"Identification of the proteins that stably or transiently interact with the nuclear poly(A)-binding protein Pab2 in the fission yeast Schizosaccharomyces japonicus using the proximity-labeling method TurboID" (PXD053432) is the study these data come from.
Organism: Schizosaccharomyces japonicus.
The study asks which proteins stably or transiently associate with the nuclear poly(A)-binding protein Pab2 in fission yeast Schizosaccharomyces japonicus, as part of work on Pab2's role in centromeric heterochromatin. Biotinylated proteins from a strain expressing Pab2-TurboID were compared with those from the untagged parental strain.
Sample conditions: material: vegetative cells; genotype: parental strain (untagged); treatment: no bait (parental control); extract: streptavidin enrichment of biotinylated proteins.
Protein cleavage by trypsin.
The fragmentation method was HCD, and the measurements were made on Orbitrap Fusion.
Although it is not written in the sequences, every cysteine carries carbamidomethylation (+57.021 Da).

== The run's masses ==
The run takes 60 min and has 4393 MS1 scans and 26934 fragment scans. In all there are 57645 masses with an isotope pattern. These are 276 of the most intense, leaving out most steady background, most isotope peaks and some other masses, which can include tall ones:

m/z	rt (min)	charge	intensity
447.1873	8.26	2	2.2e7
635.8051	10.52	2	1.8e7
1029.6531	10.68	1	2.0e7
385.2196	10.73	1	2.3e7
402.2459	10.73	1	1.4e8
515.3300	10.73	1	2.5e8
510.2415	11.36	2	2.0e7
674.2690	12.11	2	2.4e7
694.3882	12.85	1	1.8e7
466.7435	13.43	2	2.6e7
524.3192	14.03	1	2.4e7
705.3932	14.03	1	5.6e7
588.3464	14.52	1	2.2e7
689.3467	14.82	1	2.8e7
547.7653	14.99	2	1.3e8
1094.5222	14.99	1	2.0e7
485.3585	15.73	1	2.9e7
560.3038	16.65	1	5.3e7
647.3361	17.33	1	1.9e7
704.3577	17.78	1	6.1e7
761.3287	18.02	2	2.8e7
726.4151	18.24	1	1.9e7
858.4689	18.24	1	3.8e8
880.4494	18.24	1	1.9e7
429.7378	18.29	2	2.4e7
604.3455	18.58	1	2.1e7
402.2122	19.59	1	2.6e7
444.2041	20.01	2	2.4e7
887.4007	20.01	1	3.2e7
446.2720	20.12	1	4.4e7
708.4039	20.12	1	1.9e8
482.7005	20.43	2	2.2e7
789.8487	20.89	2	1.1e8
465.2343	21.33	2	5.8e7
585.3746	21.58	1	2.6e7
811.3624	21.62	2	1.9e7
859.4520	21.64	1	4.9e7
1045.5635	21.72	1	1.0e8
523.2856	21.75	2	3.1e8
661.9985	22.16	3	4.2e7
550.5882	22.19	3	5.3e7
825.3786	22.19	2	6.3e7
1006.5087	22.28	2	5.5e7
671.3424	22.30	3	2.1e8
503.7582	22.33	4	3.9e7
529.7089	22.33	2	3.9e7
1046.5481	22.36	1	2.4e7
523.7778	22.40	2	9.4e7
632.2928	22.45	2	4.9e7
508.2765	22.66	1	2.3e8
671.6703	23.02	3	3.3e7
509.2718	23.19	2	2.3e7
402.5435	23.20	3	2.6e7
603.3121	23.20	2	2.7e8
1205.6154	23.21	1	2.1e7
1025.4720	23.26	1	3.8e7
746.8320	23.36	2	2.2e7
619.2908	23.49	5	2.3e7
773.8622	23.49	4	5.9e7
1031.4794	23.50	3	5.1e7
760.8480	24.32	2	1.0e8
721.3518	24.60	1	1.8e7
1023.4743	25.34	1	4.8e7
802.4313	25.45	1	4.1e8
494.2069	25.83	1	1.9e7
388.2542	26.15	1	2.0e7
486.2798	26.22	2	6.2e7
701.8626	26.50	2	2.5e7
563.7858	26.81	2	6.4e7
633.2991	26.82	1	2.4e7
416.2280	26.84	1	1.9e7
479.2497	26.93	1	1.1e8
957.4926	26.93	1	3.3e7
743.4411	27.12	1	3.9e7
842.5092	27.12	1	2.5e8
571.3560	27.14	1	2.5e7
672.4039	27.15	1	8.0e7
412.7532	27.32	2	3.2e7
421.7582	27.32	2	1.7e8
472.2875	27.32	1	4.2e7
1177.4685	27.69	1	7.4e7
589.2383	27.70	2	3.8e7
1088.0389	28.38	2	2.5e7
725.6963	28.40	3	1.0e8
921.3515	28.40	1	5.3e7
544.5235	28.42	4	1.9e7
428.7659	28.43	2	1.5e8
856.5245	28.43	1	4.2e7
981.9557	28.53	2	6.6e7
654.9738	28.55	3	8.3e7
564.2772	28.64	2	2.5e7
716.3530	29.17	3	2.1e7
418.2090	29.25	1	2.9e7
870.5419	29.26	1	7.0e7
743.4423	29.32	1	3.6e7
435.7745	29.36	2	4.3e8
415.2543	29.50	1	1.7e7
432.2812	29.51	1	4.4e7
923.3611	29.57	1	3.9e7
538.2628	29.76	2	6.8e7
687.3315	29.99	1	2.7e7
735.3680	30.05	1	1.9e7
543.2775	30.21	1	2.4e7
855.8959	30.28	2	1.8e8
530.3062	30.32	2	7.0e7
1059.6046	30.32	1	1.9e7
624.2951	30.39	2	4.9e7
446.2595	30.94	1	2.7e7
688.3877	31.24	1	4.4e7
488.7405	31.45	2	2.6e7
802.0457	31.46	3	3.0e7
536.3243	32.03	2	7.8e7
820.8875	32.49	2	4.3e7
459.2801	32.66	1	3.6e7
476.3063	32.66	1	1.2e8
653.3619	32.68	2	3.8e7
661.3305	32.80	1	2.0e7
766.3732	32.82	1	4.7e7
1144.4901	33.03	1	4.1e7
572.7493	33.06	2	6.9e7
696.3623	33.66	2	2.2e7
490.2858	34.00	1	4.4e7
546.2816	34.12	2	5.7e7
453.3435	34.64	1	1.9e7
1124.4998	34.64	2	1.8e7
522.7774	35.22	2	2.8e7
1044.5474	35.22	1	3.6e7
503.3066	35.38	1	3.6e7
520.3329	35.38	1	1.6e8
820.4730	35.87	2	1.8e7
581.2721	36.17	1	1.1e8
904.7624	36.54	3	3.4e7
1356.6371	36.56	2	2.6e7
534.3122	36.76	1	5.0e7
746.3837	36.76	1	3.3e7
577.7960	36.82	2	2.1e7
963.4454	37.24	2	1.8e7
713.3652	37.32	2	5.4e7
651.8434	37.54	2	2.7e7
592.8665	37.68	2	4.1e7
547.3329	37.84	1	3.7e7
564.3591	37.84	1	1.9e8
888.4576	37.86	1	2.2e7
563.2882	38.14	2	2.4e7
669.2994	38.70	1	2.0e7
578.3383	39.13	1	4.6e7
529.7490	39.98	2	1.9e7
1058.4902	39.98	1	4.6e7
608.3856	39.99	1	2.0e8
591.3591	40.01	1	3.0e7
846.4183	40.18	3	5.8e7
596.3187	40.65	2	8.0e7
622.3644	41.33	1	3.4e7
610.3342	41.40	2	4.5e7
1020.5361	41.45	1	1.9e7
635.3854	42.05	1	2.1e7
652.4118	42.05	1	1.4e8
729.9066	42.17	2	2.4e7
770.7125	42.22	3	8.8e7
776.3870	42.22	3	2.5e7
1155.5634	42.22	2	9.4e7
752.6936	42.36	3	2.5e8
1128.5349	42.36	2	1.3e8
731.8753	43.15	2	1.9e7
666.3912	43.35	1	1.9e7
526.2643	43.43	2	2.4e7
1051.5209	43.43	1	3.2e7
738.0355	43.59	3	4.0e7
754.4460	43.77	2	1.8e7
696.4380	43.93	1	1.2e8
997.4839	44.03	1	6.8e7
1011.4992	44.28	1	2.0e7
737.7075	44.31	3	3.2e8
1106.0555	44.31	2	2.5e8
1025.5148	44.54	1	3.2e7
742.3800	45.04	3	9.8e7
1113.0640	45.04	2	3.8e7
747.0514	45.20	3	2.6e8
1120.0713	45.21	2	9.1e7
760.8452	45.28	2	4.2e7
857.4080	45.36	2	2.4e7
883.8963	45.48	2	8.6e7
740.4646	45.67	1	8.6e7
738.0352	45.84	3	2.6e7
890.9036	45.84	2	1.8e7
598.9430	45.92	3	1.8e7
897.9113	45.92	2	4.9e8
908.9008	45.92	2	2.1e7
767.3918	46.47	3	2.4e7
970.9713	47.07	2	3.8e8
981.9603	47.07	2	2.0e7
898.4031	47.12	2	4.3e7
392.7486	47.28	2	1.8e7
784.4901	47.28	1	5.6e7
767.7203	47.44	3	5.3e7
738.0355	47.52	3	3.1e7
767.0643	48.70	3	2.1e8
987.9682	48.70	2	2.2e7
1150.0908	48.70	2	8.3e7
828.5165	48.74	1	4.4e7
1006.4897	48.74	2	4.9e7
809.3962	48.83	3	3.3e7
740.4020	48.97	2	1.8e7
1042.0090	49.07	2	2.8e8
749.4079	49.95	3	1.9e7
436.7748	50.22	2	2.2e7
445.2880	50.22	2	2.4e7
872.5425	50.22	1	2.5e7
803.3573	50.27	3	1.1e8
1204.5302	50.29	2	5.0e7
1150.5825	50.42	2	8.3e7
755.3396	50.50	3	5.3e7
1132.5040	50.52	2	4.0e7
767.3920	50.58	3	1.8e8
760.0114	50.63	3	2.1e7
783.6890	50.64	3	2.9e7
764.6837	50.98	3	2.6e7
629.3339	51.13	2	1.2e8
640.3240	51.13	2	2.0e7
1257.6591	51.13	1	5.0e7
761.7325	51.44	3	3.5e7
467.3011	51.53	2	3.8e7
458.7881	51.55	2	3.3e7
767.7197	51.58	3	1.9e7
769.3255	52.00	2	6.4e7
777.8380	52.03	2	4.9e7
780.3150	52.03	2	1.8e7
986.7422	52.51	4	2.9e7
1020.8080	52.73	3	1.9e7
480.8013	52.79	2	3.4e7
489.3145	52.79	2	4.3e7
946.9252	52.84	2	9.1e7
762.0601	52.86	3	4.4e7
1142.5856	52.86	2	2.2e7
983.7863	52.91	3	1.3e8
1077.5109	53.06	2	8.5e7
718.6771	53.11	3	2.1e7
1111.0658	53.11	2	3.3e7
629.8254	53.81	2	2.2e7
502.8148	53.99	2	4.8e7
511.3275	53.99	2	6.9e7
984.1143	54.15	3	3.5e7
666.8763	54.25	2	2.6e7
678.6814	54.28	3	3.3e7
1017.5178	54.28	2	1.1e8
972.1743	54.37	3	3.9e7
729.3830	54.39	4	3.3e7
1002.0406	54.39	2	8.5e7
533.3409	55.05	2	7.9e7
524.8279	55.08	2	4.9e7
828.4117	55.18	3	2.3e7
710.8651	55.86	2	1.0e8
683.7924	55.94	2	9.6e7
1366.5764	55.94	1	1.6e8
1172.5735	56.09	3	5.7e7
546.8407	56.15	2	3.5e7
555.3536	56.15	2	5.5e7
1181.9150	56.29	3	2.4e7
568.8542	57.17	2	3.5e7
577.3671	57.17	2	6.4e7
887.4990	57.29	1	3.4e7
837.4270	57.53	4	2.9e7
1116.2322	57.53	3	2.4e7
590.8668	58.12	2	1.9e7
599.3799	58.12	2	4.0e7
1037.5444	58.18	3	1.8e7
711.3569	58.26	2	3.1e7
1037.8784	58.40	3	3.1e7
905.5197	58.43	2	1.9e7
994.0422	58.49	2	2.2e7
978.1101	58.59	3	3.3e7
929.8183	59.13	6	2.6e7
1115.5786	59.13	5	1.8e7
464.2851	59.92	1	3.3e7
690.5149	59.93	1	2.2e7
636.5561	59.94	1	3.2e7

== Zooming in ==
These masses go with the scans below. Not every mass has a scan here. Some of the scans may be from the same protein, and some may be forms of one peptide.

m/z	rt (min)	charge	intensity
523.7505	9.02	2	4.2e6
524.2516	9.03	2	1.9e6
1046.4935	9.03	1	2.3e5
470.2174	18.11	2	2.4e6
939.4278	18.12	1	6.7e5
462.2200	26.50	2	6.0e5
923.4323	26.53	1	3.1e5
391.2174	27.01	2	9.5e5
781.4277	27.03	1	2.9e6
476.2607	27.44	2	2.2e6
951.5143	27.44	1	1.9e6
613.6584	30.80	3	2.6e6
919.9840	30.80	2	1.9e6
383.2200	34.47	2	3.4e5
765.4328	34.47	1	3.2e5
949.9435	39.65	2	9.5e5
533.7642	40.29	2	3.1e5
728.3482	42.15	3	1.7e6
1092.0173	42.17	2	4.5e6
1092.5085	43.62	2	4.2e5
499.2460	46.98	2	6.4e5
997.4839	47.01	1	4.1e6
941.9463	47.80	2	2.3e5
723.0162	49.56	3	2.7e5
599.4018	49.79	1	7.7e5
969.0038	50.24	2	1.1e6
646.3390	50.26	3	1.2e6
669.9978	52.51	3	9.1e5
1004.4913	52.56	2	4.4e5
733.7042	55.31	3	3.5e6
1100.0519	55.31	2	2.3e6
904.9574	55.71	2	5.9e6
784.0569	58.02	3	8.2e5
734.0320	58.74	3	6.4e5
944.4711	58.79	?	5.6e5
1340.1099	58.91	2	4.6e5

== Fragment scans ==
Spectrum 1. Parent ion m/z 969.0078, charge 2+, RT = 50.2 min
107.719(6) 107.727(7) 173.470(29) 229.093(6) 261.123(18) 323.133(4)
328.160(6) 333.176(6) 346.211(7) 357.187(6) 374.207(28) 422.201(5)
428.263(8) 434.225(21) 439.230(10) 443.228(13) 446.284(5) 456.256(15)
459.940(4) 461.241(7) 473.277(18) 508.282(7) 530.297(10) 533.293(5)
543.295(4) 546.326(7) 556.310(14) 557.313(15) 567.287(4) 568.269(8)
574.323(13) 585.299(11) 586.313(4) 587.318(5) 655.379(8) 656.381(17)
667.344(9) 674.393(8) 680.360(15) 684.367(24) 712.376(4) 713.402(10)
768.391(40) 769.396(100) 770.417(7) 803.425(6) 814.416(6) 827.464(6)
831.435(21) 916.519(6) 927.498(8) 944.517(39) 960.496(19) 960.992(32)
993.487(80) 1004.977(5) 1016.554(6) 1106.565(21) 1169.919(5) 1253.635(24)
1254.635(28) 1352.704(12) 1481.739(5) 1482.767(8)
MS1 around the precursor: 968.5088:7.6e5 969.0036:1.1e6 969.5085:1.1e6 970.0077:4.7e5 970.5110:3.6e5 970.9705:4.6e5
Matches:
- KNNVEVFLPTDFVTADK [secure]
From: Phosphoglycerate kinase (pgk1, B6K4U7)
Marked peaks: 333.176 y3+ | 434.225 y4+ | 533.293 y5+ | 680.360 y6+ | 993.487 y9+ | 1106.565 y10+ | 1253.635 y11+ | 1352.704 y12+ | 1481.739 y13+ | 357.187 b3+ | 456.256 b4+ | 585.299 b5+ | 684.367 b6+ | 831.435 b7+ | 944.517 b8+ | 439.230 b4-NH3+ | 567.287 b5-H2O+ | 568.269 b5-NH3+ | 667.344 b6-NH3+ | 814.416 b7-NH3+ | 927.498 b8-NH3+ | 428.263 a4+ | 916.519 a8+ | 960.496 precursor-NH3++ | 229.093 internal-NN | 328.160 internal-NNV | 960.992 precursor-NH3++ iso1 | 1254.635 y11+ iso1

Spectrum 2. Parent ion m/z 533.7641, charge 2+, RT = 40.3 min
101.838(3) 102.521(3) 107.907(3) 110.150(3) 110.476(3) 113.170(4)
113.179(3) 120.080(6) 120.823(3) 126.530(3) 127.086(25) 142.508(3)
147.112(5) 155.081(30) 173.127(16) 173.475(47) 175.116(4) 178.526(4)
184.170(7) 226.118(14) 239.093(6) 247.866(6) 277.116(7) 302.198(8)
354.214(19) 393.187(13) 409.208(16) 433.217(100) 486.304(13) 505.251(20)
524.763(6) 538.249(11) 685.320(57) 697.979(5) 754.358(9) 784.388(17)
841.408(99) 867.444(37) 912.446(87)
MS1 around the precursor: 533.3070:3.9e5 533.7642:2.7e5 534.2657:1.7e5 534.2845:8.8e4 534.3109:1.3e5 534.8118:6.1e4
Matches:
- GPAGVFEFDK [secure]
From: Phosphoglycerate kinase (pgk1, B6K4U7)
Marked peaks: 147.112 y1+ | 409.208 y3+ | 538.249 y4+ | 685.320 y5+ | 784.388 y6+ | 841.408 y7+ | 912.446 y8+ | 505.251 y9++ | 155.081 b2+ | 226.118 b3+ | 127.086 a2+ | 524.763 precursor-H2O++ | 277.116 internal-FE | 120.080 Imm-F

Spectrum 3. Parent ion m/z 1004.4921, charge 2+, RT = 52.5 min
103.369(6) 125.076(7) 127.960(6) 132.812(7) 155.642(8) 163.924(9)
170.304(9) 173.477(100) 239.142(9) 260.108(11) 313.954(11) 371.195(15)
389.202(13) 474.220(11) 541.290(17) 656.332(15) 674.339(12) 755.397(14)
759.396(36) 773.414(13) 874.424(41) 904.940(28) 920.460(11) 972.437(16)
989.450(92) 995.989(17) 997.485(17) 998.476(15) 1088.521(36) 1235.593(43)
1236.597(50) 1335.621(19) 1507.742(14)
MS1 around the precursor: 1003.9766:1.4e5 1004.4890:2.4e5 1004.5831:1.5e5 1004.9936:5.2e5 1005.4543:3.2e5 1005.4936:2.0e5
Matches:
- SLTSLGDVFVN[+0.9840]DAFGTAHR [probable]
From: Phosphoglycerate kinase (pgk1, B6K4U7)
Marked peaks: 541.290 y5+ | 759.396 y7+ | 874.424 y8+ | 989.450 y9+ | 1088.521 y10+ | 1235.593 y11+ | 389.202 b4+ | 674.339 b7+ | 773.414 b8+ | 972.437 y9-NH3+ | 371.195 b4-H2O+ | 656.332 b7-H2O+ | 755.397 b8-H2O+ | 995.989 precursor-NH3++ | 1236.597 y11+ iso1

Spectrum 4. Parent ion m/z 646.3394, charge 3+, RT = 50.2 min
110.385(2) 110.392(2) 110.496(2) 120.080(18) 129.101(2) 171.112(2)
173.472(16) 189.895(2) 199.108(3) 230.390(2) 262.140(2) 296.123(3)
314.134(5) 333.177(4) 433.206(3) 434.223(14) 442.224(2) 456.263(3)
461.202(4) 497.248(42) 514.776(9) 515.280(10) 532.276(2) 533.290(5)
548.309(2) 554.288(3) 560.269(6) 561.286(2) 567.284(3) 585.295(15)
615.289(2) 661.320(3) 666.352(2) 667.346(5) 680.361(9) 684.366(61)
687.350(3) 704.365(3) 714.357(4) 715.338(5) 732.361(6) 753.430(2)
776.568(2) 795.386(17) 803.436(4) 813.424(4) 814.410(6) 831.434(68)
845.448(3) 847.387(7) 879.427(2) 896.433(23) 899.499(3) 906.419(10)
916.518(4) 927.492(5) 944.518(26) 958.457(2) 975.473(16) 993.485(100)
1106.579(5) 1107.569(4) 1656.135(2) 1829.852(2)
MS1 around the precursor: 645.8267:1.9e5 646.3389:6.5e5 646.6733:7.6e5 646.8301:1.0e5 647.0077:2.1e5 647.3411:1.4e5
Same neutral mass as scan 1, in a different charge state and at about the same time. Recurring here: that scan's b7+, b8+, y3+, y4+, y5+, y6+, y9+ and y10+.
Matches:
- KNNVEVFLPTDFVTADK [secure]
From: Phosphoglycerate kinase (pgk1, B6K4U7)
Marked peaks: 262.140 y2+ | 333.177 y3+ | 434.223 y4+ | 533.290 y5+ | 680.361 y6+ | 795.386 y7+ | 896.433 y8+ | 993.485 y9+ | 497.248 y9++ | 1106.579 y10+ | 585.295 b5+ | 684.366 b6+ | 831.434 b7+ | 944.518 b8+ | 129.101 y1-H2O+ | 515.280 y5-H2O+ | 975.473 y9-H2O+ | 567.284 b5-H2O+ | 666.352 b6-H2O+ | 667.346 b6-NH3+ | 813.424 b7-H2O+ | 814.410 b7-NH3+ | 927.492 b8-NH3+ | 803.436 a7+ | 916.518 a8+ | 171.112 internal-PT-CO | 199.108 internal-PT | 296.123 internal-PTD-H2O | 314.134 internal-PTD | 461.202 internal-PTDF | 560.269 internal-PTDFV | 661.320 internal-PTDFVT | 120.080 Imm-F

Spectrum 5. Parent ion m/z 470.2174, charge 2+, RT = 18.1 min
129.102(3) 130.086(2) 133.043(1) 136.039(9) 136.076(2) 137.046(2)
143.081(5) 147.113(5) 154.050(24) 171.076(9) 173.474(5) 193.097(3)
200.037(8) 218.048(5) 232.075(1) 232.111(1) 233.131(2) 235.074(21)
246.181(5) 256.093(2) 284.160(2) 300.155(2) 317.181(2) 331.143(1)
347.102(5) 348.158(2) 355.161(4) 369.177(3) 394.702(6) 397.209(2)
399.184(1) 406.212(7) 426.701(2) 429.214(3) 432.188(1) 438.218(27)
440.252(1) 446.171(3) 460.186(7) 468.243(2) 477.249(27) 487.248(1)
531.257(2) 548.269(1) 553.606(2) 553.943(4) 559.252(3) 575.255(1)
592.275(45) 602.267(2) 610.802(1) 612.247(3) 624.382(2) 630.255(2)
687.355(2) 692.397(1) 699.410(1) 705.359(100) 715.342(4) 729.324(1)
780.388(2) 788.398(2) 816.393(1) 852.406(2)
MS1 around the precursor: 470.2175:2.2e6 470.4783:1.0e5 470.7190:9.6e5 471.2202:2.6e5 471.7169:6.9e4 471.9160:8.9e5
Matches:
- SM[+15.9949]LDACVK [secure]
From: Phosphoglycerate kinase (pgk1, B6K4U7)
Marked peaks: 147.113 y1+ | 246.181 y2+ | 406.212 y3+ | 477.249 y4+ | 592.275 y5+ | 705.359 y6+ | 426.701 y7++ | 235.074 b2+ | 348.158 b3+ | 129.102 y1-H2O+ | 130.086 y1-NH3+ | 575.255 y5-NH3+ | 687.355 y6-H2O+ | 788.398 y7-CH4SO+ | 394.702 y7-CH4SO++ | 171.076 b2-CH4SO+ | 284.160 b3-CH4SO+ | 399.184 b4-CH4SO+ | 630.255 b6-CH4SO+ | 729.324 b7-CH4SO+ | 438.218 precursor-CH4SO++ | 232.075 internal-AC | 300.155 internal-LDA | 331.143 internal-ACV | 347.102 internal-DAC | 446.171 internal-DACV | 460.186 internal-LDAC | 133.043 Imm-C(cam)

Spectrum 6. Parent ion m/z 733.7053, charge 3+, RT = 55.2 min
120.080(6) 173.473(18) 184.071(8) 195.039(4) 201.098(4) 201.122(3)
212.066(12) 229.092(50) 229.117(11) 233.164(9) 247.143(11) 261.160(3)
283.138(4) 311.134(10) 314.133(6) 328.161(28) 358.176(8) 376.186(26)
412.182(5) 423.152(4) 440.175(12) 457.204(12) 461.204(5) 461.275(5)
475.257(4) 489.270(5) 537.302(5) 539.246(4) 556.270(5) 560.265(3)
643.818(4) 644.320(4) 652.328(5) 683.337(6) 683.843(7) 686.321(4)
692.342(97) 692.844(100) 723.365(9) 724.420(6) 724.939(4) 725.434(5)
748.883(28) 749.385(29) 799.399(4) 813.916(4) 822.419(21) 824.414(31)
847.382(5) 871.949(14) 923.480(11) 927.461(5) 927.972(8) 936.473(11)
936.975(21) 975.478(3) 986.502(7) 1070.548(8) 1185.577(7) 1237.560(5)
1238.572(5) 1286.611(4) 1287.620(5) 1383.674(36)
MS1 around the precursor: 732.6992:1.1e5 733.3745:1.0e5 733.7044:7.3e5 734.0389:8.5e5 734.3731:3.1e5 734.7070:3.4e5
Matches:
- NNVEVFLPTDFVTADKFDK [secure]
From: Phosphoglycerate kinase (pgk1, B6K4U7)
Marked peaks: 537.302 y4+ | 652.328 y5+ | 723.365 y6+ | 824.414 y7+ | 923.480 y8+ | 1070.548 y9+ | 1185.577 y10+ | 643.818 y11++ | 1383.674 y12+ | 692.342 y12++ | 748.883 y13++ | 822.419 y14++ | 871.949 y15++ | 936.473 y16++ | 229.092 b2+ | 328.161 b3+ | 457.204 b4+ | 556.270 b5+ | 683.337 y12-H2O++ | 927.461 y16-H2O++ | 212.066 b2-NH3+ | 311.134 b3-NH3+ | 440.175 b4-NH3+ | 539.246 b5-NH3+ | 799.399 b7-NH3+ | 201.098 a2+ | 201.122 internal-VT | 229.117 internal-VE | 233.164 internal-FL-CO | 247.143 internal-VF | 261.160 internal-FL | 314.133 internal-PTD | 358.176 internal-EVF-H2O | 376.186 internal-EVF | 461.204 internal-PTDF | 475.257 internal-VEVF | 489.270 internal-EVFL | 120.080 Imm-F | 644.320 y11++ iso1 | 683.843 y12-H2O++ iso1 | 692.844 y12++ iso1 | 749.385 y13++ iso1 | 936.975 y16++ iso1

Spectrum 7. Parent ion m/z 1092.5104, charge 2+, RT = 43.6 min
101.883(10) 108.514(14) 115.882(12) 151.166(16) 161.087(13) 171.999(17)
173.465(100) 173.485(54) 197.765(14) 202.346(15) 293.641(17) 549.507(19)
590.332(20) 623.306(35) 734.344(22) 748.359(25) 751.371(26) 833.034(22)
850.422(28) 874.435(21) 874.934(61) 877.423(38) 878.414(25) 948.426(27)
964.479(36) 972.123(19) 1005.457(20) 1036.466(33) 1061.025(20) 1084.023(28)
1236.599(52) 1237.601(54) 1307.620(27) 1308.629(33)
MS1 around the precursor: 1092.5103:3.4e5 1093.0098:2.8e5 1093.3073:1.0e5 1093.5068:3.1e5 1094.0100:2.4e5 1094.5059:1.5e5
Matches:
- IGN[+0.9840]SLFDEAGSQNVQSM[+15.9949]IEK [favoured]
From: Phosphoglycerate kinase (pgk1, B6K4U7), if the peptide is right
Marked peaks: 623.306 y5+ | 751.371 y6+ | 850.422 y7+ | 964.479 y8+ | 1236.599 y11+ | 1307.620 y12+ | 748.359 b7+ | 948.426 b9+ | 1005.457 b10+ | 734.344 y6-NH3+ | 1237.601 y11+ iso1 | 1308.629 y12+ iso1

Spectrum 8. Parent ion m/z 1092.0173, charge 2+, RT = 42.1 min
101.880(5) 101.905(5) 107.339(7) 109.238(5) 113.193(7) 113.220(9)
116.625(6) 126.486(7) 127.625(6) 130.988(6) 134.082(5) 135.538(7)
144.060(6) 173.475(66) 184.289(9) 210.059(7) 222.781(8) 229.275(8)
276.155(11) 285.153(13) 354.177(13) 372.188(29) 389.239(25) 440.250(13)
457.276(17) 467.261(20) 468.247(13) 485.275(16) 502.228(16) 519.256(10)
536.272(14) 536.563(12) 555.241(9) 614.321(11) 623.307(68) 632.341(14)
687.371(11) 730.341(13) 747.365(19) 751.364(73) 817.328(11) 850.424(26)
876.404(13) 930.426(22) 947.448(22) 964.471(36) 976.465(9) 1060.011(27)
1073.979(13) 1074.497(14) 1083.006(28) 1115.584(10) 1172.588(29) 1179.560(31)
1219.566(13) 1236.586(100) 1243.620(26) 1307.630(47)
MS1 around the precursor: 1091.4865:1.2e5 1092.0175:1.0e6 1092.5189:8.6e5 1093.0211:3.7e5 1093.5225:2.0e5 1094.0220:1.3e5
Matches:
- IGNSLFDEAGSQNVQSM[+15.9949]IEK [secure]
From: Phosphoglycerate kinase (pgk1, B6K4U7)
Marked peaks: 276.155 y2+ | 389.239 y3+ | 536.272 y4+ | 623.307 y5+ | 751.364 y6+ | 850.424 y7+ | 964.471 y8+ | 1179.560 y10+ | 1236.586 y11+ | 1307.630 y12+ | 285.153 b3+ | 372.188 b4+ | 485.275 b5+ | 632.341 b6+ | 747.365 b7+ | 876.404 b8+ | 947.448 b9+ | 1219.566 b12+ | 519.256 y4-NH3+ | 1172.588 y11-CH4SO+ | 1243.620 y12-CH4SO+ | 354.177 b4-H2O+ | 467.261 b5-H2O+ | 468.247 b5-NH3+ | 614.321 b6-H2O+ | 730.341 b7-NH3+ | 930.426 b9-NH3+ | 457.276 a5+ | 1060.011 precursor-CH4SO++ | 1083.006 precursor-H2O++

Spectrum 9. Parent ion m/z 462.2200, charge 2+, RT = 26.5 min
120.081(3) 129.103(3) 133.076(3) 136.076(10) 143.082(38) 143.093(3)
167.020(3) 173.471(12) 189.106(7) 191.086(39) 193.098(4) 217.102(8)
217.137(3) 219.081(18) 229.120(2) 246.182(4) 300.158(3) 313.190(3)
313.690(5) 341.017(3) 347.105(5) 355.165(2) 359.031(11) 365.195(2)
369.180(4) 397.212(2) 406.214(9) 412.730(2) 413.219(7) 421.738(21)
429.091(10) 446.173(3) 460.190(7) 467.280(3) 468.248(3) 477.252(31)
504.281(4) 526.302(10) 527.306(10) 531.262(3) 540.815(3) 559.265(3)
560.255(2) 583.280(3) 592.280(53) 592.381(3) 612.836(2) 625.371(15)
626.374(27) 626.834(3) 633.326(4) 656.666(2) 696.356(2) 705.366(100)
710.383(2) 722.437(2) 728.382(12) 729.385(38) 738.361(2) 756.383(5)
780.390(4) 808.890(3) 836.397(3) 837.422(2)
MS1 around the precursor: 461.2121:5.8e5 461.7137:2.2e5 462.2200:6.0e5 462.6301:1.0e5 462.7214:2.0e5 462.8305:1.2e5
Against scan 5, the neutral mass is about 15.99 Da lighter. Recurring here: scan 5's y2+, y3+, y4+, y5+ and y6+. Shifted by that mass: scan 5's b2+ to 219.081.
Matches:
- SMLDACVK [secure]
From: Phosphoglycerate kinase (pgk1, B6K4U7)
Marked peaks: 246.182 y2+ | 406.214 y3+ | 477.252 y4+ | 592.280 y5+ | 705.366 y6+ | 836.397 y7+ | 219.081 b2+ | 129.103 y1-H2O+ | 191.086 a2+ | 229.120 internal-LD | 300.158 internal-LDA | 347.105 internal-DAC | 446.173 internal-DACV | 460.190 internal-LDAC

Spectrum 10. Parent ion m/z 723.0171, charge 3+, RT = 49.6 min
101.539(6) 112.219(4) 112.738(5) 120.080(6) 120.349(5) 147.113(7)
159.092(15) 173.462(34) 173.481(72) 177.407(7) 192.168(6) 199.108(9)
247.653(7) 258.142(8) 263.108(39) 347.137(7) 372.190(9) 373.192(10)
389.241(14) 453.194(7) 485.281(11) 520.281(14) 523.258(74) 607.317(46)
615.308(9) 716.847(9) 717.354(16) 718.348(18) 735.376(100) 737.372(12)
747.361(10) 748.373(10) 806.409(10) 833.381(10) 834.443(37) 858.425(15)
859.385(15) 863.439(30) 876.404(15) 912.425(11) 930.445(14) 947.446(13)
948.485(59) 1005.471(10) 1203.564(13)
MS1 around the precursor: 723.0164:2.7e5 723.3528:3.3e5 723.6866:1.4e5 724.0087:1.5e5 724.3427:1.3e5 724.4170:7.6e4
Against scan 8, this peptide measures about 15.99 Da lighter. Shared peaks include that scan's b4+, b5+, b7+, b8+, b9+ and y3+. Shifted by that mass: that scan's y4+ to 520.281, y5+ to 607.317, y6+ to 735.376, y7+ to 834.443, y8+ to 948.485.
Matches:
- IGNSLFDEAGSQNVQSMIEK [secure]
From: Phosphoglycerate kinase (pgk1, B6K4U7)
Marked peaks: 147.113 y1+ | 389.241 y3+ | 520.281 y4+ | 607.317 y5+ | 735.376 y6+ | 834.443 y7+ | 948.485 y8+ | 372.190 b4+ | 485.281 b5+ | 747.361 b7+ | 876.404 b8+ | 947.446 b9+ | 258.142 y2-H2O+ | 718.348 y6-NH3+ | 1203.564 y11-NH3+ | 833.381 y15-NH3++ | 615.308 b6-NH3+ | 859.385 b8-NH3+ | 717.354 precursor-NH3+++ | 347.137 internal-QSM | 120.080 Imm-F

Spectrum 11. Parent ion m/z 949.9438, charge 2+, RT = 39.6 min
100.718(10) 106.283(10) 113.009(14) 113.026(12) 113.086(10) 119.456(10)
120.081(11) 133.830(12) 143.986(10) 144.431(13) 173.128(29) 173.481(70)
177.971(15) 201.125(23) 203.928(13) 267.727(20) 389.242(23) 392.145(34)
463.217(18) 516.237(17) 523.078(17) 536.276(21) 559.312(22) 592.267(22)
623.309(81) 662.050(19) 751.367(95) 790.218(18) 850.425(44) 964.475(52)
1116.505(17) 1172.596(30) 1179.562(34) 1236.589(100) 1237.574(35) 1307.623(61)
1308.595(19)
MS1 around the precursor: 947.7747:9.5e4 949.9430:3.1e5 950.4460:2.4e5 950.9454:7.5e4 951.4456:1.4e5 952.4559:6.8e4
Relative to scan 8, the neutral mass is about 284.15 Da lighter. The peaks in common include scan 8's y4+, y5+, y6+, y7+, y8+, y10+, y11+ and y12+. Moved by the same mass: that scan's b5+ to 201.125 (b2+ here), b7+ to 463.217 (b4+ here), b8+ to 592.267 (b5+ here).
Matches:
- SLFDEAGSQNVQSM[+15.9949]IEK [secure]
From: Phosphoglycerate kinase (pgk1, B6K4U7)
Marked peaks: 389.242 y3+ | 536.276 y4+ | 623.309 y5+ | 751.367 y6+ | 850.425 y7+ | 964.475 y8+ | 1179.562 y10+ | 1236.589 y11+ | 1307.623 y12+ | 201.125 b2+ | 463.217 b4+ | 592.267 b5+ | 559.312 y5-CH4SO+ | 1172.596 y11-CH4SO+ | 173.128 a2+ | 392.145 internal-FDE | 120.081 Imm-F

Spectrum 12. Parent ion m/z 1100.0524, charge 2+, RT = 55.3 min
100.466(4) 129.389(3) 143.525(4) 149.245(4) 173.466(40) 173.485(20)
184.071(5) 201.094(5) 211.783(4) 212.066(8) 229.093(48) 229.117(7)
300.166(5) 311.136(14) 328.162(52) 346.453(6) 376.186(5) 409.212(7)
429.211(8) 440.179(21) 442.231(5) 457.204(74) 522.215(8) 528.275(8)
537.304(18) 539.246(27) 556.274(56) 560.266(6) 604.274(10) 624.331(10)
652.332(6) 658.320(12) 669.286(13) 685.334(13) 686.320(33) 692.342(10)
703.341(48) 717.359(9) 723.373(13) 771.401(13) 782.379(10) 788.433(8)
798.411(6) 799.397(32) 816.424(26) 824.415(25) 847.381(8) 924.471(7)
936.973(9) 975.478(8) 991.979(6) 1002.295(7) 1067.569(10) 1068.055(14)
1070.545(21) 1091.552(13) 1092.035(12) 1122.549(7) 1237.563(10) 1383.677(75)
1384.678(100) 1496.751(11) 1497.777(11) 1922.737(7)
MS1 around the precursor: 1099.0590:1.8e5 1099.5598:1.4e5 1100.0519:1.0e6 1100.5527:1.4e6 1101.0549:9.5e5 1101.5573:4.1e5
The same neutral mass as scan 6, at another charge and at about the same time. Shared peaks include scan 6's b5+, y4+, y5+, y6+, y7+, y9+, y12+ and y12++.
Matches:
- NNVEVFLPTDFVTADKFDK [secure]
From: Phosphoglycerate kinase (pgk1, B6K4U7)
Marked peaks: 409.212 y3+ | 537.304 y4+ | 652.332 y5+ | 723.373 y6+ | 824.415 y7+ | 1070.545 y9+ | 1383.677 y12+ | 692.342 y12++ | 1496.751 y13+ | 229.093 b2+ | 328.162 b3+ | 457.204 b4+ | 556.274 b5+ | 703.341 b6+ | 816.424 b7+ | 212.066 b2-NH3+ | 311.136 b3-NH3+ | 440.179 b4-NH3+ | 539.246 b5-NH3+ | 685.334 b6-H2O+ | 686.320 b6-NH3+ | 798.411 b7-H2O+ | 799.397 b7-NH3+ | 300.166 a3+ | 429.211 a4+ | 528.275 a5+ | 788.433 a7+ | 1091.552 precursor-NH3++ | 229.117 internal-VE | 376.186 internal-EVF | 442.231 internal-NVEV | 1384.678 y12+ iso1

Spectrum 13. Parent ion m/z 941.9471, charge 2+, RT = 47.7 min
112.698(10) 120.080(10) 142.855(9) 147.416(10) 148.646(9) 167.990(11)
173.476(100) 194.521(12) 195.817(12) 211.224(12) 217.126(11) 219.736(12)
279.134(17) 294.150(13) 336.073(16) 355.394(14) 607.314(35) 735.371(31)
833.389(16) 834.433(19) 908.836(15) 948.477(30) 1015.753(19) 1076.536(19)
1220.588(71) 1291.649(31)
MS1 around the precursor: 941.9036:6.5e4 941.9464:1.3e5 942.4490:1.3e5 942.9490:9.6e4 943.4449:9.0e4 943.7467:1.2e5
Relative to scan 11, this peptide measures about 15.99 Da lighter. Moved by the same mass: that scan's y5+ to 607.314, y6+ to 735.371, y7+ to 834.433, y8+ to 948.477, y11+ to 1220.588.
Matches:
- SLFDEAGSQNVQSMIEK [probable]
From: Phosphoglycerate kinase (pgk1, B6K4U7)
Marked peaks: 607.314 y5+ | 735.371 y6+ | 834.433 y7+ | 948.477 y8+ | 1076.536 y9+ | 1220.588 y11+ | 120.080 Imm-F

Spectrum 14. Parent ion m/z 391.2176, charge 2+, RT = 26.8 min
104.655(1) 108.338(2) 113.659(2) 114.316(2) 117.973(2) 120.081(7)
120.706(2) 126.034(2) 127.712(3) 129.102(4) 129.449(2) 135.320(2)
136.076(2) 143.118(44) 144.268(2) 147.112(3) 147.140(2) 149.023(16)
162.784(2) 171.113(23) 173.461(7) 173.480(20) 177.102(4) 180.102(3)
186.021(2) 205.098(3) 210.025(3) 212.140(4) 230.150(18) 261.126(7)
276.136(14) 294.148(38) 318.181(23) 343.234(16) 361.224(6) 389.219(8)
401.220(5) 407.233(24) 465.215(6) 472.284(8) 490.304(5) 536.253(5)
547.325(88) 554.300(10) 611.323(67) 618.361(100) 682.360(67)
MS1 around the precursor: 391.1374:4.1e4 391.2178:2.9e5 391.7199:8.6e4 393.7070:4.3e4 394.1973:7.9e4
Matches:
- VAGFLM[+15.9949]K [secure]
From: Phosphoglycerate kinase (pgk1, B6K4U7)
Marked peaks: 147.112 y1+ | 294.148 y2+ | 407.233 y3+ | 554.300 y4+ | 611.323 y5+ | 682.360 y6+ | 171.113 b2+ | 129.102 y1-H2O+ | 230.150 y2-CH4SO+ | 276.136 y2-H2O+ | 343.234 y3-CH4SO+ | 389.219 y3-H2O+ | 490.304 y4-CH4SO+ | 547.325 y5-CH4SO+ | 618.361 y6-CH4SO+ | 143.118 a2+ | 177.102 internal-GF-CO | 205.098 internal-GF | 261.126 internal-LM[+15.9949] | 318.181 internal-GFL | 465.215 internal-GFLM[+15.9949] | 120.081 Imm-F

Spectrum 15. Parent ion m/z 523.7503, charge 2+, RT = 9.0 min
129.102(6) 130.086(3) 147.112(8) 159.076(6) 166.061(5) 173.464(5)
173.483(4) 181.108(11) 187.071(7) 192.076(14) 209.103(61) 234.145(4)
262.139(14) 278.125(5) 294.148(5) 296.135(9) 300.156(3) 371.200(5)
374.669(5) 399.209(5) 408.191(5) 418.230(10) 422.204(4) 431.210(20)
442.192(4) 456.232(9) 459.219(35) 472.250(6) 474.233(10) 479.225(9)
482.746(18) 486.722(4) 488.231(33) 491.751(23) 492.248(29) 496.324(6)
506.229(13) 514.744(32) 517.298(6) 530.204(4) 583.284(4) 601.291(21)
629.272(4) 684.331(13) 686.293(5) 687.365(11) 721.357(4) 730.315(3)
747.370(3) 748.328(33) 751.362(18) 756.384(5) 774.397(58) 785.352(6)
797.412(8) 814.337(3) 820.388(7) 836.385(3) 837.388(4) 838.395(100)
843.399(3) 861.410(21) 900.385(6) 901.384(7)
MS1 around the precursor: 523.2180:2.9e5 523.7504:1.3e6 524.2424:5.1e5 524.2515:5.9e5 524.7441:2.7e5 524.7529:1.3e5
Matches:
- AHSSM[+15.9949]VGVDK [secure]
From: Phosphoglycerate kinase (pgk1, B6K4U7)
Marked peaks: 147.112 y1+ | 262.139 y2+ | 418.230 y4+ | 517.298 y5+ | 751.362 y7+ | 838.395 y8+ | 488.231 y9++ | 209.103 b2+ | 296.135 b3+ | 530.204 b5+ | 629.272 b6+ | 686.293 b7+ | 785.352 b8+ | 900.385 b9+ | 129.102 y1-H2O+ | 130.086 y1-NH3+ | 687.365 y7-CH4SO+ | 774.397 y8-CH4SO+ | 820.388 y8-H2O+ | 456.232 y9-CH4SO++ | 479.225 y9-H2O++ | 278.125 b3-H2O+ | 721.357 b8-CH4SO+ | 836.385 b9-CH4SO+ | 181.108 a2+ | 491.751 precursor-CH4SO++ | 514.744 precursor-H2O++
Looks chimeric with: GELM[+15.9949]ETHSK [z=2] - 187.071 b2+ | 234.145 y2+ | 300.156 b3+ | 371.200 y3+ | 472.250 y4+ | 601.291 y5+ | 748.328 y6+ | 814.337 b7+ | 861.410 y7+

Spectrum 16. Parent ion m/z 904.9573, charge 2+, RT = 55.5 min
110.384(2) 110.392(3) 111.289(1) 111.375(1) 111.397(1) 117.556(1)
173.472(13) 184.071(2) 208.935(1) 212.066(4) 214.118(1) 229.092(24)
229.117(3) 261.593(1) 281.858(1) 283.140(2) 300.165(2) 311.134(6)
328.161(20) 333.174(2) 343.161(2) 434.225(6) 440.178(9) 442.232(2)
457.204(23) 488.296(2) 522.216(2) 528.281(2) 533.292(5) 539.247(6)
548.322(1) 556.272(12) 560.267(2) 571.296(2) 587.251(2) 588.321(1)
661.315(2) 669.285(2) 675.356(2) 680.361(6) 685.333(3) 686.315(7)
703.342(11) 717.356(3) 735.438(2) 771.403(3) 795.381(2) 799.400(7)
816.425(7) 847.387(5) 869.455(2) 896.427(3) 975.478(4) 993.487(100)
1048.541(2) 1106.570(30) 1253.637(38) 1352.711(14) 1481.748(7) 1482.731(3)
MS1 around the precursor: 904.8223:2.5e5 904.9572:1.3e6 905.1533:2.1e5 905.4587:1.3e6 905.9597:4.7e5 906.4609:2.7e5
Compared with scan 4, this peptide measures about 128.10 Da lighter. The peaks in common include that scan's y3+, y4+, y5+, y6+, y7+, y8+, y9+ and y10+. Shifted by that mass: that scan's b5+ to 457.204 (b4+ here), b6+ to 556.272 (b5+ here), b7+ to 703.342 (b6+ here), b8+ to 816.425 (b7+ here).
Matches:
- NNVEVFLPTDFVTADK [secure]
From: Phosphoglycerate kinase (pgk1, B6K4U7)
Marked peaks: 333.174 y3+ | 434.225 y4+ | 533.292 y5+ | 680.361 y6+ | 795.381 y7+ | 896.427 y8+ | 993.487 y9+ | 1106.570 y10+ | 1253.637 y11+ | 1352.711 y12+ | 1481.748 y13+ | 229.092 b2+ | 328.161 b3+ | 457.204 b4+ | 556.272 b5+ | 703.342 b6+ | 816.425 b7+ | 975.478 y9-H2O+ | 212.066 b2-NH3+ | 311.134 b3-NH3+ | 440.178 b4-NH3+ | 539.247 b5-NH3+ | 685.333 b6-H2O+ | 686.315 b6-NH3+ | 799.400 b7-NH3+ | 300.165 a3+ | 214.118 internal-NV | 229.117 internal-VE | 343.161 internal-NVE | 442.232 internal-NVEV | 560.267 internal-PTDFV | 661.315 internal-PTDFVT

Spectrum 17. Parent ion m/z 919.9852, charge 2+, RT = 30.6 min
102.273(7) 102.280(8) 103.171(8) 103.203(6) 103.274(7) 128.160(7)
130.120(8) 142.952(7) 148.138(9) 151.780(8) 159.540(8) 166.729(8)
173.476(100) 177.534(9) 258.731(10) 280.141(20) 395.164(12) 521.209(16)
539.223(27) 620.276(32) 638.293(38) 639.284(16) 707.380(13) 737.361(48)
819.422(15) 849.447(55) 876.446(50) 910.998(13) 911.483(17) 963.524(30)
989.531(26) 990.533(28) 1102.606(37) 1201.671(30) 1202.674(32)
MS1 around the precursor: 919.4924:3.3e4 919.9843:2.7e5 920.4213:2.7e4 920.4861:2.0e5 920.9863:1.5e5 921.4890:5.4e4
Matches:
- AAHDGSVVIIGGGDTATVAK [probable]
From: Phosphoglycerate kinase (pgk1, B6K4U7)
Marked peaks: 819.422 y9+ | 876.446 y10+ | 989.531 y11+ | 1102.606 y12+ | 1201.671 y13+ | 280.141 b3+ | 395.164 b4+ | 539.223 b6+ | 638.293 b7+ | 737.361 b8+ | 963.524 b10+ | 521.209 b6-H2O+ | 620.276 b7-H2O+ | 911.483 precursor-NH3++ | 990.533 y11+ iso1 | 1202.674 y13+ iso1

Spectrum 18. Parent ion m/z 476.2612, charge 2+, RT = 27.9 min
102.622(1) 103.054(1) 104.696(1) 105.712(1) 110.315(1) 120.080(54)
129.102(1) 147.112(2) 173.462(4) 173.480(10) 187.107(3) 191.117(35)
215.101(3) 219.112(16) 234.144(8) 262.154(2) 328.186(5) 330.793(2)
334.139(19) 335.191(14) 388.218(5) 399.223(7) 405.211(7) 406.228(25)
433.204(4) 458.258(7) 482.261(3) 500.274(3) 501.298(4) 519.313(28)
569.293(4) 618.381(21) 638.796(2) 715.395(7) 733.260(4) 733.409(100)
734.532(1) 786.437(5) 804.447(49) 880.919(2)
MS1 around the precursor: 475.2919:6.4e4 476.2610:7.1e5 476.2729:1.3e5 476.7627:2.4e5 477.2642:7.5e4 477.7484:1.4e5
Matches:
- FADVIATSK [secure]
From: Phosphoglycerate kinase (pgk1, B6K4U7)
Marked peaks: 147.112 y1+ | 234.144 y2+ | 335.191 y3+ | 406.228 y4+ | 519.313 y5+ | 618.381 y6+ | 733.409 y7+ | 804.447 y8+ | 219.112 b2+ | 334.139 b3+ | 433.204 b4+ | 129.102 y1-H2O+ | 388.218 y4-H2O+ | 501.298 y5-H2O+ | 715.395 y7-H2O+ | 786.437 y8-H2O+ | 191.117 a2+ | 405.211 a4+ | 187.107 internal-DV-CO | 215.101 internal-DV | 328.186 internal-DVI | 399.223 internal-ADVI | 120.080 Imm-F

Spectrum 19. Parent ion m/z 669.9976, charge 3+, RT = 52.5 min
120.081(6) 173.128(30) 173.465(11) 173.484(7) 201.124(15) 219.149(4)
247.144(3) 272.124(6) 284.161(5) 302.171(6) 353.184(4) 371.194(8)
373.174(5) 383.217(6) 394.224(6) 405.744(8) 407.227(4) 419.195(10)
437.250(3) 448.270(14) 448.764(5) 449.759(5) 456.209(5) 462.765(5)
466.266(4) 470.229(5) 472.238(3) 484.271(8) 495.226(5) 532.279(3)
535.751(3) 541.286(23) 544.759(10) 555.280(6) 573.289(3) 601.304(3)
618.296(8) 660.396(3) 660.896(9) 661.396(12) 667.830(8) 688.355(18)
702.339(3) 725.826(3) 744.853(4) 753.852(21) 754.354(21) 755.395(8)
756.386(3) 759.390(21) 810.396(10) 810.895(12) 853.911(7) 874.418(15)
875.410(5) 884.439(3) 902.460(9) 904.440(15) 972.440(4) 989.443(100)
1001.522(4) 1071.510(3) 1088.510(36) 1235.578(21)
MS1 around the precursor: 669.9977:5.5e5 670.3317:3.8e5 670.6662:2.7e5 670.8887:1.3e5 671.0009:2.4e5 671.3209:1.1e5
The same neutral mass as scan 3, at another charge and at about the same time. The peaks in common include scan 3's y5+, y7+, y8+, y9+, y10+ and y11+.
Matches:
- SLTSLGDVFVN[+0.9840]DAFGTAHR [secure]
From: Phosphoglycerate kinase (pgk1, B6K4U7)
Marked peaks: 383.217 y3+ | 541.286 y5+ | 688.355 y6+ | 759.390 y7+ | 874.418 y8+ | 989.443 y9+ | 495.226 y9++ | 1088.510 y10+ | 544.759 y10++ | 1235.578 y11+ | 618.296 y11++ | 667.830 y12++ | 753.852 y14++ | 810.396 y15++ | 853.911 y16++ | 904.440 y17++ | 201.124 b2+ | 302.171 b3+ | 535.751 y10-H2O++ | 744.853 y14-H2O++ | 284.161 b3-H2O+ | 371.194 b4-H2O+ | 755.395 b8-H2O+ | 902.460 b9-H2O+ | 1001.522 b10-H2O+ | 173.128 a2+ | 219.149 internal-VF-CO | 247.144 internal-VF | 272.124 internal-GDV | 373.174 internal-SLGD | 419.195 internal-GDVF | 120.081 Imm-F | 754.354 y14++ iso1 | 810.895 y15++ iso1

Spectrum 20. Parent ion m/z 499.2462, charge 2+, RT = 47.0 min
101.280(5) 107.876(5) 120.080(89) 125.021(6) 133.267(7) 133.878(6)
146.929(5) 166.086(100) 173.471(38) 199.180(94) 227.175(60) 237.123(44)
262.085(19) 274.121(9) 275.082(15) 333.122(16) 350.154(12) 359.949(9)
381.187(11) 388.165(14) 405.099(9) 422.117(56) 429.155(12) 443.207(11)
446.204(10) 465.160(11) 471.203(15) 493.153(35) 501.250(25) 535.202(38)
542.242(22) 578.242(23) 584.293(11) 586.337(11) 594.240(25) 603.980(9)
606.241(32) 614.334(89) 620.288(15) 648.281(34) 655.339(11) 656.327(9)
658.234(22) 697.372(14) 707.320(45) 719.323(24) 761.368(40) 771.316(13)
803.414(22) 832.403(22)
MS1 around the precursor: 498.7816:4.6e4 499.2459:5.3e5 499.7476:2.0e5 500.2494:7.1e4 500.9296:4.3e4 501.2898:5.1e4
Matches:
- LIICGGM[+15.9949]AF [secure]
From: Phosphoglycerate kinase (pgk1, B6K4U7)
Marked peaks: 166.086 y1+ | 237.123 y2+ | 658.234 y6+ | 771.316 y7+ | 227.175 b2+ | 614.334 b6+ | 761.368 b7+ | 832.403 b8+ | 707.320 y7-CH4SO+ | 697.372 b7-CH4SO+ | 199.180 a2+ | 586.337 a6+ | 262.085 internal-GGM[+15.9949] | 274.121 internal-IC | 275.082 internal-CGG | 333.122 internal-GGM[+15.9949]A | 388.165 internal-ICGG | 422.117 internal-CGGM[+15.9949] | 120.080 Imm-F

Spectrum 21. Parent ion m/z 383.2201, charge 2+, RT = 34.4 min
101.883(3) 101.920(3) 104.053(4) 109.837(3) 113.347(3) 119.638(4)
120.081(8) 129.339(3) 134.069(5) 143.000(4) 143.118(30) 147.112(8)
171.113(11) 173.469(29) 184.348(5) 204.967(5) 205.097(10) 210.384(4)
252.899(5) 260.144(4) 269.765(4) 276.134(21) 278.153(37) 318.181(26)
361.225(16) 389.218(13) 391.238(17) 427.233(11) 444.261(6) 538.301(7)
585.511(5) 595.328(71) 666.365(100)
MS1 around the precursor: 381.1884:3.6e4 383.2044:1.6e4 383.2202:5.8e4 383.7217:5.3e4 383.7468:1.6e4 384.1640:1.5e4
Relative to scan 14, the neutral mass is about 16.00 Da lighter. Recurring here: scan 14's b2+ and y1+. Shifted by that mass: that scan's y2+ to 278.153, y3+ to 391.238, y4+ to 538.301, y5+ to 595.328, y6+ to 666.365.
Matches:
- VAGFLMK [secure]
From: Phosphoglycerate kinase (pgk1, B6K4U7)
Marked peaks: 147.112 y1+ | 278.153 y2+ | 391.238 y3+ | 538.301 y4+ | 595.328 y5+ | 666.365 y6+ | 171.113 b2+ | 260.144 y2-H2O+ | 143.118 a2+ | 205.097 internal-GF | 276.134 internal-AGF | 318.181 internal-GFL | 389.218 internal-AGFL | 104.053 Imm-M | 120.081 Imm-F

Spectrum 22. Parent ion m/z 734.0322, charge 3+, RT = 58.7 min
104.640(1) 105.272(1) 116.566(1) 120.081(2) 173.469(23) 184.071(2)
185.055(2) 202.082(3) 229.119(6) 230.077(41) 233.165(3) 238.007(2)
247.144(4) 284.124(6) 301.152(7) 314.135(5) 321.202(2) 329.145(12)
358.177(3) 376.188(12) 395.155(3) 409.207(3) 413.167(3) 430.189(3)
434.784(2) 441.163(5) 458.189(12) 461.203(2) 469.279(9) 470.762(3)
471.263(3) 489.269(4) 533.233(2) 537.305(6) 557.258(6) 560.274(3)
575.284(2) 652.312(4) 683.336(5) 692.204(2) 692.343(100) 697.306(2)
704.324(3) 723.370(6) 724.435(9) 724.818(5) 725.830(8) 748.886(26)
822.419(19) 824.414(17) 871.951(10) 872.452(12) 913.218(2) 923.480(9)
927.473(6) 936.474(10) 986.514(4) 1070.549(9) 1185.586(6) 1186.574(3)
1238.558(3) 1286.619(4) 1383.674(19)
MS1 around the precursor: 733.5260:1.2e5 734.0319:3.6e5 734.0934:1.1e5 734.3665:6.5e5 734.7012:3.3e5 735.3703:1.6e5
Compared with scan 6, the neutral mass is about 0.98 Da heavier. The peaks in common include that scan's y9+, y10+, y12+, y12++, y13++, y14++, y15++ and y16++. Moved by the same mass: scan 6's b2+ to 230.077, b3+ to 329.145, b4+ to 458.189, b5+ to 557.258.
Matches:
- NN[+0.9840]VEVFLPTDFVTADKFDK [uncertain]
- N[+0.9840]NVEVFLPTDFVTADKFDK [uncertain]
From: Phosphoglycerate kinase (pgk1, B6K4U7)
Marked peaks under the best match: 409.207 y3+ | 537.305 y4+ | 723.370 y6+ | 824.414 y7+ | 923.480 y8+ | 1070.549 y9+ | 1185.586 y10+ | 1286.619 y11+ | 1383.674 y12+ | 692.343 y12++ | 748.886 y13++ | 822.419 y14++ | 871.951 y15++ | 936.474 y16++ | 230.077 b2+ | 329.145 b3+ | 458.189 b4+ | 557.258 b5+ | 704.324 b6+ | 683.336 y12-H2O++ | 927.473 y16-H2O++ | 441.163 b4-NH3+ | 202.082 a2+ | 301.152 a3+ | 229.119 internal-VE | 247.144 internal-VF | 314.135 internal-PTD | 358.177 internal-EVF-H2O | 376.188 internal-EVF | 461.203 internal-PTDF | 489.269 internal-EVFL | 560.274 internal-PTDFV | 120.081 Imm-F | 872.452 y15++ iso1

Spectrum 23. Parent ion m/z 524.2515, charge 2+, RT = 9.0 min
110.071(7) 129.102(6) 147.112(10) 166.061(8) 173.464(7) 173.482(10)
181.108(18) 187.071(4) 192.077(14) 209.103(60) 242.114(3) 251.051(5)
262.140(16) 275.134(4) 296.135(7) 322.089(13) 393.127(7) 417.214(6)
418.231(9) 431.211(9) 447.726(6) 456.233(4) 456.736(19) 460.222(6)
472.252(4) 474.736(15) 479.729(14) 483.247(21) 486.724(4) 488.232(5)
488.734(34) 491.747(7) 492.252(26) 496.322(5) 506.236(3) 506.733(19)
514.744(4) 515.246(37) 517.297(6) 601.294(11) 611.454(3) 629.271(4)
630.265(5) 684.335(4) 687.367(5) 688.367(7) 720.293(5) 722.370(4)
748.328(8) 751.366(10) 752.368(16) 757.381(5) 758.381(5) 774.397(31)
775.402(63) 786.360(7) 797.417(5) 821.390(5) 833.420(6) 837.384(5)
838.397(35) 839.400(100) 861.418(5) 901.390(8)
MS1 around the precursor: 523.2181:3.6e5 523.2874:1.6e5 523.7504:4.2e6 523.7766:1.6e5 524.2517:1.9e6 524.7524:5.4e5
Matches:
- AHSSM[+15.9949]VGVDK picked at isotope +1 [secure]
From: Phosphoglycerate kinase (pgk1, B6K4U7)
Marked peaks: 147.112 y1+ | 262.140 y2+ | 418.231 y4+ | 517.297 y5+ | 751.366 y7+ | 838.397 y8+ | 488.232 y9++ | 209.103 b2+ | 296.135 b3+ | 629.271 b6+ | 129.102 y1-H2O+ | 687.367 y7-CH4SO+ | 774.397 y8-CH4SO+ | 456.233 y9-CH4SO++ | 181.108 a2+ | 514.744 precursor-H2O++ | 110.071 Imm-H | 456.736 y9-CH4SO++ iso1 | 488.734 y9++ iso1 | 515.246 precursor-H2O++ iso1 | 688.367 y7-CH4SO+ iso1 | 752.368 y7+ iso1 | 775.402 y8-CH4SO+ iso1 | 839.400 y8+ iso1

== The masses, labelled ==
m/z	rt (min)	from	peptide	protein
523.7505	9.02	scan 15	AHSSM[+15.9949]VGVDK	pgk1
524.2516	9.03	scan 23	AHSSM[+15.9949]VGVDK picked at isotope +1	pgk1
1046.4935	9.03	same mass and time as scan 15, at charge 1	AHSSM[+15.9949]VGVDK	pgk1
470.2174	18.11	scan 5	SM[+15.9949]LDACVK	pgk1
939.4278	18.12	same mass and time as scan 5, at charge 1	SM[+15.9949]LDACVK	pgk1
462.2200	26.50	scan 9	SMLDACVK	pgk1
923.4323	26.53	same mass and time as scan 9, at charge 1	SMLDACVK	pgk1
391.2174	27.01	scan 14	VAGFLM[+15.9949]K	pgk1
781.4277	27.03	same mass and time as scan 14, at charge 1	VAGFLM[+15.9949]K	pgk1
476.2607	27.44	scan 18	FADVIATSK	pgk1
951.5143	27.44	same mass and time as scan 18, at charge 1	FADVIATSK	pgk1
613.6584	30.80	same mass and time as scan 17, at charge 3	AAHDGSVVIIGGGDTATVAK	pgk1
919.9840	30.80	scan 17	AAHDGSVVIIGGGDTATVAK	pgk1
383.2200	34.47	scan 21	VAGFLMK	pgk1
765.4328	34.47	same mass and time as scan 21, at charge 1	VAGFLMK	pgk1
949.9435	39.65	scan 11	SLFDEAGSQNVQSM[+15.9949]IEK	pgk1
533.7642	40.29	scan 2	GPAGVFEFDK	pgk1
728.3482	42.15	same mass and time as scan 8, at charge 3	IGNSLFDEAGSQNVQSM[+15.9949]IEK	pgk1
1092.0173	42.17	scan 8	IGNSLFDEAGSQNVQSM[+15.9949]IEK	pgk1
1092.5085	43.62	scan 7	IGN[+0.9840]SLFDEAGSQNVQSM[+15.9949]IEK (uncertain)	pgk1, if the peptide is right
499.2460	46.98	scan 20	LIICGGM[+15.9949]AF	pgk1
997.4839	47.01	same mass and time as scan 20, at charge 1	LIICGGM[+15.9949]AF	pgk1
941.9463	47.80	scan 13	SLFDEAGSQNVQSMIEK	pgk1
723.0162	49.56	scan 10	IGNSLFDEAGSQNVQSMIEK	pgk1
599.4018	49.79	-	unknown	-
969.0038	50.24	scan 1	KNNVEVFLPTDFVTADK	pgk1
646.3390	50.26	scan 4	KNNVEVFLPTDFVTADK	pgk1
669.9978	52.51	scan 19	SLTSLGDVFVN[+0.9840]DAFGTAHR	pgk1
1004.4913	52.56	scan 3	SLTSLGDVFVN[+0.9840]DAFGTAHR	pgk1
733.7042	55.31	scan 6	NNVEVFLPTDFVTADKFDK	pgk1
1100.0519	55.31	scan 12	NNVEVFLPTDFVTADKFDK	pgk1
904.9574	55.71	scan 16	NNVEVFLPTDFVTADK	pgk1
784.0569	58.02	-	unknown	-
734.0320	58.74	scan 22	NN[+0.9840]VEVFLPTDFVTADKFDK (site uncertain)	pgk1
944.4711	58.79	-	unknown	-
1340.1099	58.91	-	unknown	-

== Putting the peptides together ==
- Scans 1, 2, 3, 4, 5, 6, 8, 9, 10, 11, 12, 13, 14, 15, 16, 17, 18, 19, 20, 21, 22 and 23: 13 peptides of Phosphoglycerate kinase (pgk1, B6K4U7). These scans cover residues 151-179, 182-188, 231-239, 250-269, 272-291, 321-329, 335-344 and 351-378 of its 415 residues. Scan 7 may belong here too.